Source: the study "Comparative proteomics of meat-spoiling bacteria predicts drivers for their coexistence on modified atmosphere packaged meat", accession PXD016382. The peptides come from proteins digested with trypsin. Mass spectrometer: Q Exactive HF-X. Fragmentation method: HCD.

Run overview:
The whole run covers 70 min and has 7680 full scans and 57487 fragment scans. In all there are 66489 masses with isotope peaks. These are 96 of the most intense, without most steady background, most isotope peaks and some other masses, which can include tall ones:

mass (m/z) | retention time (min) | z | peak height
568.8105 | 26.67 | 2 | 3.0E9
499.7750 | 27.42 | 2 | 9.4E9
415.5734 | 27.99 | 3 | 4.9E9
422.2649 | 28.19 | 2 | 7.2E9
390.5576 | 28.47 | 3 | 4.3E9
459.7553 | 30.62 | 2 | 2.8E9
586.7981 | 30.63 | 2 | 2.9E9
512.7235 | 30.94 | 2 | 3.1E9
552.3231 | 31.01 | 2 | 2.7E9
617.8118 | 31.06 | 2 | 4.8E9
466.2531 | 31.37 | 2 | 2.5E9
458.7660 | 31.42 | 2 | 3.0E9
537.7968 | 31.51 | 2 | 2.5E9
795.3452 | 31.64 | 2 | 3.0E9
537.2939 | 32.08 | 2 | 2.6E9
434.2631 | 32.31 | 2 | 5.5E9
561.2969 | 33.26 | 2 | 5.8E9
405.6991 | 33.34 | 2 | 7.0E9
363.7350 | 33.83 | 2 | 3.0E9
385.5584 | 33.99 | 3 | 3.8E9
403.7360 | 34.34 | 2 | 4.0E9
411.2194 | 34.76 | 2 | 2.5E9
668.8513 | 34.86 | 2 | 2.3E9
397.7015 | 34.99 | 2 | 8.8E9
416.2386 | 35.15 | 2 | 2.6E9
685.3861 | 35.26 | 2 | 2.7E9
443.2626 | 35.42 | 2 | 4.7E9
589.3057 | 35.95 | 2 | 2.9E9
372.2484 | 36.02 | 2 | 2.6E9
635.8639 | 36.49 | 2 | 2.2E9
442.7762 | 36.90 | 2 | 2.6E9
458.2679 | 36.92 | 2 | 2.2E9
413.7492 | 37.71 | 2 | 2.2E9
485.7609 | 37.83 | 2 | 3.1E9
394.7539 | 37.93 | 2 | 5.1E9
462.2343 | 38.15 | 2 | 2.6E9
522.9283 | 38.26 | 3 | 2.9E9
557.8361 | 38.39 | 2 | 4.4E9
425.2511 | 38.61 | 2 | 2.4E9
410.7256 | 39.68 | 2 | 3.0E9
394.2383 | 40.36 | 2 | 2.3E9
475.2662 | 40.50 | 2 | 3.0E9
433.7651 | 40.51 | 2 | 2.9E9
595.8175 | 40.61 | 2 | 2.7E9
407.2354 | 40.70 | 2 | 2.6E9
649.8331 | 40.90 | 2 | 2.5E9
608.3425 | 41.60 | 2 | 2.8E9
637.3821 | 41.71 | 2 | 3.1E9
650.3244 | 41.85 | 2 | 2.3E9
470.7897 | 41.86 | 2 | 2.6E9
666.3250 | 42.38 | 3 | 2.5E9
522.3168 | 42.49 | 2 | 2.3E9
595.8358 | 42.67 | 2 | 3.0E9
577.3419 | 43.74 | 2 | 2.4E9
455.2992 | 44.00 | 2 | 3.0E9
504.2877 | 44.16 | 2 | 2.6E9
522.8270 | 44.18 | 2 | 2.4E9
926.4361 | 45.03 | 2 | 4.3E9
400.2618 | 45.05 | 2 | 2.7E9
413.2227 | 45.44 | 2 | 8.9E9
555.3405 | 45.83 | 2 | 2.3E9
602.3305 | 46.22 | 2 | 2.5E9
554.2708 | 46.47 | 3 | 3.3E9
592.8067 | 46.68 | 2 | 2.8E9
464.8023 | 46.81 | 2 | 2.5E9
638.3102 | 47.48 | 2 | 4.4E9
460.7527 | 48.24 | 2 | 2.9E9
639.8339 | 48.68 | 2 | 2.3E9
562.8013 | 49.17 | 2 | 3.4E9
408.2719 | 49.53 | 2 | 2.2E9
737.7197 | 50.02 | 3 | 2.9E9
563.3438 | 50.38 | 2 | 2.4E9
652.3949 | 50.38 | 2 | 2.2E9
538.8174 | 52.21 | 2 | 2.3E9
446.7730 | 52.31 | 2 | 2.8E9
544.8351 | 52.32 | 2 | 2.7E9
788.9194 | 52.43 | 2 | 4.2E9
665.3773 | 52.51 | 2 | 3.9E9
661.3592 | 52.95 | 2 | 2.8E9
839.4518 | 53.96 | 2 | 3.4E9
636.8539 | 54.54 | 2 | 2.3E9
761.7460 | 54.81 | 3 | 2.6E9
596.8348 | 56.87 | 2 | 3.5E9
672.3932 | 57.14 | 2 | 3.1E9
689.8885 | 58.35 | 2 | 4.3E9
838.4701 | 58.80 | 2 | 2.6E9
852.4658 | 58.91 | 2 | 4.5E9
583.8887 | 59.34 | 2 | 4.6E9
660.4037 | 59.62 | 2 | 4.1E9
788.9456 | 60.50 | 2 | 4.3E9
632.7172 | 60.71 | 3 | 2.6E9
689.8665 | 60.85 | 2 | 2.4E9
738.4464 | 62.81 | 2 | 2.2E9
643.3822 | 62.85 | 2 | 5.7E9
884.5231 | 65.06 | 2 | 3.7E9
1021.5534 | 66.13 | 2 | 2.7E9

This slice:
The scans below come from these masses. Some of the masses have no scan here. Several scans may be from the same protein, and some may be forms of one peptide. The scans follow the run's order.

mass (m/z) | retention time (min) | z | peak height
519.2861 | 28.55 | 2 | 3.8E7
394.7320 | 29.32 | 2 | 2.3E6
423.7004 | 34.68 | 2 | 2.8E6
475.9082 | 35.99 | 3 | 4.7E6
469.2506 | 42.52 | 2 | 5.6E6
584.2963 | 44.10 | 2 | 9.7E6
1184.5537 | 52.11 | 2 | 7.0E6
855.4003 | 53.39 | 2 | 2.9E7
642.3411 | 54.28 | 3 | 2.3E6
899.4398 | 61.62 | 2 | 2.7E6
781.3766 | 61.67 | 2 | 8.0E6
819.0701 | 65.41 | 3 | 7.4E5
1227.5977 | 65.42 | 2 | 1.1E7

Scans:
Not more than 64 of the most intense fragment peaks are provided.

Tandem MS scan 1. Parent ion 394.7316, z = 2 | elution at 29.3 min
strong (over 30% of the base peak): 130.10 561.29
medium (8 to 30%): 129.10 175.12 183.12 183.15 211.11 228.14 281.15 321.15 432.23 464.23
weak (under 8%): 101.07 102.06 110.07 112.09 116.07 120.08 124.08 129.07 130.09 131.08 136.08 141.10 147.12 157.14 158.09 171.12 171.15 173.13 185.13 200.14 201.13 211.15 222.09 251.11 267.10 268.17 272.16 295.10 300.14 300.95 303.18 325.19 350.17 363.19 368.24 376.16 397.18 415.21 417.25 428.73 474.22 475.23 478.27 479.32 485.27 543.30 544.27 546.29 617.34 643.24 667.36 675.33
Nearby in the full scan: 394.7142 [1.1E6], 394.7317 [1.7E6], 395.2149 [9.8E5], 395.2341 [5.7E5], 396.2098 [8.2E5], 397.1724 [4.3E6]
Top hit: unidentified

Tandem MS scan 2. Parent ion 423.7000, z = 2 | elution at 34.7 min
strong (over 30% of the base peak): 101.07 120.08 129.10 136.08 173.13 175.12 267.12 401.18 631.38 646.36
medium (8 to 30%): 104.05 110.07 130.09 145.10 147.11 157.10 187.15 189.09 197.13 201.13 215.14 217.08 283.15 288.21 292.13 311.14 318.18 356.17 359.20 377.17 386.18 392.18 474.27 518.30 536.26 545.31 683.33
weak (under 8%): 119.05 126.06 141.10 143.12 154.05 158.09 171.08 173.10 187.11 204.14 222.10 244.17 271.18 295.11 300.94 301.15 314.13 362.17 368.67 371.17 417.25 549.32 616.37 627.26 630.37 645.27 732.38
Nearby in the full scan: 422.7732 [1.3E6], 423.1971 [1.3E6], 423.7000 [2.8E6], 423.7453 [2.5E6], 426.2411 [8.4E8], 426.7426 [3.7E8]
Top hit: YFSMNGK, very high
Source protein: MurR/RpiR family transcriptional regulator (BTBSAS_20054, A0A1D2K6E9)
Matched peaks:
mz,ion
104.05,imm. M
120.08,imm. F
129.10,y1-H2O
130.09,y1-NH3
136.08,imm. Y
147.11,y1
187.11,y2-NH3
204.14,y2
283.15,a2
301.15,y3-NH3
311.14,b2
318.18,y3
536.26,y5
683.33,y6

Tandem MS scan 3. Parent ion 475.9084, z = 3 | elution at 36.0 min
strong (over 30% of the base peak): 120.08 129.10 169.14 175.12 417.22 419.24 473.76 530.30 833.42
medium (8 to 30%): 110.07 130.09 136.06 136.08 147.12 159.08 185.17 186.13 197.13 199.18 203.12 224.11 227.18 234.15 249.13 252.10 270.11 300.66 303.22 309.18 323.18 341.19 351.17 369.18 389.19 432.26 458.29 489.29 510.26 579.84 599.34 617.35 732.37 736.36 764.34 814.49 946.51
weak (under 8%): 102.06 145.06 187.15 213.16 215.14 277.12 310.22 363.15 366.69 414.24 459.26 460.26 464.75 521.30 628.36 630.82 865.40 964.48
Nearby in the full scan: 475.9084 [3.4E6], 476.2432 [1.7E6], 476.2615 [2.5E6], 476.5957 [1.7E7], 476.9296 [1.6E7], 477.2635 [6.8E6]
Top hit: FEGKVEPESFEK, very high
Source protein: Glutathione peroxidase (gpo, A0A2X0QM73)
Matched peaks:
mz,ion
102.06,imm. E
120.08,imm. F
129.10,y1-H2O
130.09,y1-NH3
147.12,y1
249.13,a2
277.12,b2
414.24,int EGKV
510.26,y4
630.82,y11-H2O^2+
736.36,y6
865.40,y7
964.48,y8
Probable second peptide in the scan: DGPVILTDQGEKR (3+), giving y1 175.12, b3 270.11, y2 303.22, b4 369.18, y3 432.26, y4 489.29, y5 617.35, y6 732.37, y7 833.42, y8 946.51

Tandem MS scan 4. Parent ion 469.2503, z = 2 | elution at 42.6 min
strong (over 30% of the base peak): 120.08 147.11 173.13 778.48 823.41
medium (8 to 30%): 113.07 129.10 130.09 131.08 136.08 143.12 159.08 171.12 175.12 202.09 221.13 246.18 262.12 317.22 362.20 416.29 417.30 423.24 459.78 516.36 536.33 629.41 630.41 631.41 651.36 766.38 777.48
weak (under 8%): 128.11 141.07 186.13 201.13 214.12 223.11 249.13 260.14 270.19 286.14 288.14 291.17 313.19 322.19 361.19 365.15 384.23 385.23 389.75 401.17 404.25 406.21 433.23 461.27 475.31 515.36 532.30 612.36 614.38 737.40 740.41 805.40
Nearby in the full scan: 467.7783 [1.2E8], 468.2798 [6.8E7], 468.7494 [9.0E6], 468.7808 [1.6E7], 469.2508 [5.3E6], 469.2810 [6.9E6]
Top hit: unassigned

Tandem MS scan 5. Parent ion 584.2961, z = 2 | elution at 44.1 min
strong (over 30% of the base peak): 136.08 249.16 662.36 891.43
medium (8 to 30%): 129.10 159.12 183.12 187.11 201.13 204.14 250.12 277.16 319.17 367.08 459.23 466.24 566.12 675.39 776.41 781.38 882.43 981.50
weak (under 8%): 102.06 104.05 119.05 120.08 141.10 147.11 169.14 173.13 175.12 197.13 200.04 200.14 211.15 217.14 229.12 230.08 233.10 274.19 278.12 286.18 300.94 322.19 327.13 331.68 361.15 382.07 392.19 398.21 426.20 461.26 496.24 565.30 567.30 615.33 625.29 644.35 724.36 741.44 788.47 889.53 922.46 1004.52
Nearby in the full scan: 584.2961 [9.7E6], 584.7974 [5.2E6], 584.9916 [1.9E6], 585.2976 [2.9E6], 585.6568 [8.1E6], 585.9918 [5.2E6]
Top hit: YIDNPVFDGK, very high
Source protein: MurR/RpiR family transcriptional regulator (BTBSAS_20054, A0A1D2K6E9)
Matched peaks:
mz,ion
120.08,imm. F
129.10,y1-H2O
136.08,imm. Y
147.11,y1
169.14,int PV-CO
187.11,y2-NH3
197.13,int PV
201.13,int ID-CO
204.14,y2
229.12,int ID
230.08,int DN
249.16,a2
277.16,b2
319.17,y3
327.13,int DNP
331.68,y6^2+
392.19,b3
426.20,int DNPV
459.23,int PVFD
466.24,y4
565.30,y5
644.35,y6-H2O
662.36,y6
776.41,y7
891.43,y8
1004.52,y9

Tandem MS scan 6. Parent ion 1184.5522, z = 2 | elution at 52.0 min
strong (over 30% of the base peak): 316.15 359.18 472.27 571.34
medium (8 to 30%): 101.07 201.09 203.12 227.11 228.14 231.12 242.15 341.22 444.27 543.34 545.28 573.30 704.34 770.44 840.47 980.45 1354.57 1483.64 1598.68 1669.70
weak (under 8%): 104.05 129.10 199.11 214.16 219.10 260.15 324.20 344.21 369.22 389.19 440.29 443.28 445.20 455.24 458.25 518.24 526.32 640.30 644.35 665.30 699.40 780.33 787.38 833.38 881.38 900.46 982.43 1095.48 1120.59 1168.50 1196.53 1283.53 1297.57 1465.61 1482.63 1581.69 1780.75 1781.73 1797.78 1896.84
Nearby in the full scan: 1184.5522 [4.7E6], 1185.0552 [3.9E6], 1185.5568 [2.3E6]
Top hit: MVQLVQADGETTDFEMKEPEA, very high
Source protein: Exodeoxyribonuclease 7 small subunit (xseB, A0A1D2LNW5)
Matched peaks:
mz,ion
101.07,imm. Q
104.05,imm. M
199.11,int EP-CO
201.09,y2-H2O
203.12,a2
214.16,int QL-CO
219.10,y2
227.11,int EP
228.14,int VQ
231.12,b2
242.15,int QL
260.15,int MK
316.15,y3
341.22,int VQL
359.18,b3
389.19,int EMK
440.29,int VQLV
444.27,a4
445.20,y4
455.24,b4-NH3
472.27,b4
518.24,int EMKE
543.34,a5
571.34,b5
573.30,y5
699.40,b6
704.34,y6
833.38,y7
980.45,y8
1095.48,y9
1196.53,y10
1297.57,y11
1483.64,y13
1598.68,y14
1669.70,y15
1780.75,y16-NH3
1797.78,y16
1896.84,y17

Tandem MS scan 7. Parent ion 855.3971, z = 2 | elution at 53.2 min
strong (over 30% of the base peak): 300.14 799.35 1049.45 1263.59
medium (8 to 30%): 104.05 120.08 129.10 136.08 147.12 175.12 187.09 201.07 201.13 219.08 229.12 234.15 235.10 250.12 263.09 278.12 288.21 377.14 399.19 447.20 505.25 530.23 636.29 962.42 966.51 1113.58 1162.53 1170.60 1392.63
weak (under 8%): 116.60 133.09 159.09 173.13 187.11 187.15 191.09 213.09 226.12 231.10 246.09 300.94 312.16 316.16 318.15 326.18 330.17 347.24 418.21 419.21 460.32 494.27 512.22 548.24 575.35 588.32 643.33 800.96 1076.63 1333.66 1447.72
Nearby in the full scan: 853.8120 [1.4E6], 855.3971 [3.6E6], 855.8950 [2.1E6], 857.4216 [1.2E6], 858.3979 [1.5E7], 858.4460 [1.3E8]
Top hit: MSVETISYYMSNER, high
Source protein: MurR/RpiR family transcriptional regulator (BTBSAS_20054, A0A1D2K6E9)
Matched peaks:
mz,ion
104.05,imm. M
136.08,imm. Y
173.13,int IS-CO
175.12,y1
187.11,int SV
191.09,a2
201.07,b2-H2O
201.13,int IS
213.09,int ET-H2O
219.08,b2
229.12,int VE
231.10,int ET
300.14,b3-H2O
312.16,int VET-H2O
316.16,int SVE
318.15,b3
330.17,int VET
418.21,y3
447.20,b4
505.25,y4
548.24,b5
636.29,y5
643.33,b6-H2O
799.35,y6
962.42,y7
1049.45,y8
1162.53,y9
1263.59,y10
1392.63,y11

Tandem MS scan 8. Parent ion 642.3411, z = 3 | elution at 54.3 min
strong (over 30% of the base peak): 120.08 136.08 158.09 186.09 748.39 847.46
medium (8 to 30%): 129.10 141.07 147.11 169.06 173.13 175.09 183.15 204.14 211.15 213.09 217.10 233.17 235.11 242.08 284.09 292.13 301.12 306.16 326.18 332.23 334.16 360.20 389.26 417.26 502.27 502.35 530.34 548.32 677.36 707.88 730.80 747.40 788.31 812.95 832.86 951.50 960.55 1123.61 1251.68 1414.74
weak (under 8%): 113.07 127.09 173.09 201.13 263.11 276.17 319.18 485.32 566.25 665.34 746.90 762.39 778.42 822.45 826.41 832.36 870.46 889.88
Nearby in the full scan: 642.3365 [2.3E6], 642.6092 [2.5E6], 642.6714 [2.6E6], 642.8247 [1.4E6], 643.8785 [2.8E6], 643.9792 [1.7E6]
Top hit: NADPLYQYLVAETDGKK, high
Source protein: Glutathione peroxidase (gpo, A0A2X0QM73)
Matched peaks:
mz,ion
129.10,y1-H2O
136.08,imm. Y
147.11,y1
158.09,a2
169.06,b2-NH3
183.15,int PL-CO
186.09,b2
211.15,int PL
213.09,int DP
284.09,b3-NH3
292.13,int YQ
301.12,b3
326.18,int DPL
332.23,y3
502.27,int PLYQ
548.32,y5
665.34,int PLYQY
677.36,y6
707.88,y12^2+
748.39,y7
778.42,int PLYQYL
812.95,y14^2+
847.46,y8
870.46,y15^2+
960.55,y9
1123.61,y10
1251.68,y11
1414.74,y12

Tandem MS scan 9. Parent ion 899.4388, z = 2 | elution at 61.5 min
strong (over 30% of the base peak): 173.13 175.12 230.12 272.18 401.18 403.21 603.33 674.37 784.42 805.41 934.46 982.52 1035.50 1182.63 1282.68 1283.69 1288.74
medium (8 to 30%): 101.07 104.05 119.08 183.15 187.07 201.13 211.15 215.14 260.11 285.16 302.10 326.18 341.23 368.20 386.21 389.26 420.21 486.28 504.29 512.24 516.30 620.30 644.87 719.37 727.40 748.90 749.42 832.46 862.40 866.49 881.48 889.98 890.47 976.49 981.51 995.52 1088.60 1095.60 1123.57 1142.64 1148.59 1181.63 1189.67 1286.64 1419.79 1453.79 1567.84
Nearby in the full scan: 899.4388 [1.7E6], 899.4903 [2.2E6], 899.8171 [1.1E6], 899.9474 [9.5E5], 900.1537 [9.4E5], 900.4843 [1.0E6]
Top hit: N[Deamidated]ADPLYQYLVAETDGK, high
Source protein: Glutathione peroxidase (gpo, A0A2X0QM73)
Matched peaks:
mz,ion
101.07,imm. Q
187.07,b2
302.10,b3
420.21,y4
512.24,b5
620.30,y6
719.37,y7
748.90,y13^2+
832.46,y8
995.52,y9
1123.57,y10
1286.64,y11

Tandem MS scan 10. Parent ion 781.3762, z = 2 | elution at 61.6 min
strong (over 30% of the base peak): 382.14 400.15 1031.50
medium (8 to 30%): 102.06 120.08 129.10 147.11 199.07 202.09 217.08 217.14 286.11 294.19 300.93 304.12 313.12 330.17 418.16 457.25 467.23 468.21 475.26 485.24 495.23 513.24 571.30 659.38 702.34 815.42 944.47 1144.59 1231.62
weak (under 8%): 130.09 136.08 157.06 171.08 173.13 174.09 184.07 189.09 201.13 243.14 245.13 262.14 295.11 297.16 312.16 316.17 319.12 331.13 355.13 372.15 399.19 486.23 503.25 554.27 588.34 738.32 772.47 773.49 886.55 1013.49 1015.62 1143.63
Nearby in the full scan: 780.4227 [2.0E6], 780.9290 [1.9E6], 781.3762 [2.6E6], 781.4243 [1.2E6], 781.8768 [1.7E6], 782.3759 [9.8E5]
Top hit: ESNSISEIMNYFK, very high
Source protein: MurR/RpiR family transcriptional regulator (BTBSAS_20054, A0A1D2K6E9)
Matched peaks:
mz,ion
102.06,a1
120.08,imm. F
129.10,y1-H2O
130.09,y1-NH3
136.08,imm. Y
147.11,y1
173.13,int SI-CO
174.09,int SN-CO
184.07,int SN-H2O
189.09,a2
199.07,b2-H2O
201.13,int SI
202.09,int SN
217.08,b2
217.14,int IM-CO
243.14,int EI
245.13,int IM
294.19,y2
312.16,int ISE-H2O
313.12,b3-H2O
330.17,int ISE
331.13,b3
400.15,b4-H2O
418.16,b4
457.25,y3
513.24,b5-H2O
554.27,y4-NH3
571.30,y4
702.34,y5
815.42,y6
944.47,y7
1013.49,y8-H2O
1031.50,y8
1144.59,y9
1231.62,y10

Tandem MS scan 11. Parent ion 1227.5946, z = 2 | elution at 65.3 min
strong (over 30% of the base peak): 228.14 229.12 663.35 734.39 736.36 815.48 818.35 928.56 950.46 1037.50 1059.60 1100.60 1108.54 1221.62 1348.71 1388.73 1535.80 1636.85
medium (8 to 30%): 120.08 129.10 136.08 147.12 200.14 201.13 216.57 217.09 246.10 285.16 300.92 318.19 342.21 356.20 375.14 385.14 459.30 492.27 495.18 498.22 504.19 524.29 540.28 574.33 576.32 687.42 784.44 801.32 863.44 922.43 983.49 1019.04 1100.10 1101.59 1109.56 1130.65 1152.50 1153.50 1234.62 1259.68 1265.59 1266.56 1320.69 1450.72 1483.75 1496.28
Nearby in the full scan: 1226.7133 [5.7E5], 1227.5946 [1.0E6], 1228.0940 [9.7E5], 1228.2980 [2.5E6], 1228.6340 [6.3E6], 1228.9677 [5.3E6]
Top hit: MNEETNVTFEEAMIQLDNVVK, very high
Source protein: Exodeoxyribonuclease 7 small subunit (xseB, A0A1D2LNW5)
Matched peaks:
mz,ion
120.08,imm. F
129.10,y1-H2O
147.12,y1
246.10,b2
375.14,b3
459.30,y4
504.19,b4
574.33,y5
687.42,y6
801.32,b7-NH3
815.48,y7
818.35,b7
928.56,y8
1059.60,y9
1130.65,y10
1259.68,y11
1388.73,y12
1535.80,y13
1636.85,y14

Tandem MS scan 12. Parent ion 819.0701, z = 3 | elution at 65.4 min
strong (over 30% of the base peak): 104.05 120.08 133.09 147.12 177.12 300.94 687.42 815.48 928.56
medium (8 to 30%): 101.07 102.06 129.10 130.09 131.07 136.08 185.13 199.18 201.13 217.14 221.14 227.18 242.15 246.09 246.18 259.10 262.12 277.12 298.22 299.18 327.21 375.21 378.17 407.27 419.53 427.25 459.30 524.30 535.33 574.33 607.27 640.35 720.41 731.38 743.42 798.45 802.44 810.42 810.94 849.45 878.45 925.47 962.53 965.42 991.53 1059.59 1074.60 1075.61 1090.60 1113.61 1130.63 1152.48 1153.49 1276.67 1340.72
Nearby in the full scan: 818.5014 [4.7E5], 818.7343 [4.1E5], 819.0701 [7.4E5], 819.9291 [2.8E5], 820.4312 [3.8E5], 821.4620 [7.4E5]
Top hit: MNEETNVTFEEAMIQLDNVVK selected as M+1, very high
Source protein: Exodeoxyribonuclease 7 small subunit (xseB, A0A1D2LNW5)
Matched peaks:
mz,ion
101.07,imm. Q
102.06,imm. E
104.05,imm. M
120.08,imm. F
129.10,y1-H2O
130.09,y1-NH3
147.12,y1
246.09,b2
246.18,y2
378.17,int TFE
459.30,y4
574.33,y5
687.42,y6
798.45,y7-NH3
810.42,y14-NH3^2+
815.48,y7
925.47,y16^2+
928.56,y8
1059.59,y9
1113.61,y10-NH3
1130.63,y10

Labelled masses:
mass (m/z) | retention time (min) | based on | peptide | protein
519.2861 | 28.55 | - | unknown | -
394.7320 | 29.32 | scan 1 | unknown | -
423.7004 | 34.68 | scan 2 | YFSMNGK | MurR/RpiR family transcriptional regulator (A0A1D2K6E9)
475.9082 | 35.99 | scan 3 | FEGKVEPESFEK | gpo
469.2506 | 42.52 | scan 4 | unknown | -
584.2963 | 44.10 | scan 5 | YIDNPVFDGK | MurR/RpiR family transcriptional regulator (A0A1D2K6E9)
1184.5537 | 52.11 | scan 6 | MVQLVQADGETTDFEMKEPEA | xseB
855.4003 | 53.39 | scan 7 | MSVETISYYMSNER | MurR/RpiR family transcriptional regulator (A0A1D2K6E9)
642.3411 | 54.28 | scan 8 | NADPLYQYLVAETDGKK | gpo
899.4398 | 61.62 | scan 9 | N[Deamidated]ADPLYQYLVAETDGK | gpo
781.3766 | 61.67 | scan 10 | ESNSISEIMNYFK | MurR/RpiR family transcriptional regulator (A0A1D2K6E9)
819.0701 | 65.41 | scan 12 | MNEETNVTFEEAMIQLDNVVK selected as M+1 | xseB
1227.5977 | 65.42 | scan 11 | MNEETNVTFEEAMIQLDNVVK | xseB

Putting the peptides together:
- Scans 2, 5, 7 and 10: 4 peptides of MurR/RpiR family transcriptional regulator (BTBSAS_20054, A0A1D2K6E9). These scans cover residues 79-101, 133-139 and 201-214 of its 241 residues.
- Scans 3, 8 and 9: 3 peptides of Glutathione peroxidase (gpo, A0A2X0QM73). These scans cover residues 115-131 and 151-162 of its 169 residues.
- Scans 6, 11 and 12: 2 peptides of Exodeoxyribonuclease 7 small subunit (xseB, A0A1D2LNW5). These scans cover residues 1-21 and 58-78 of its 78 residues.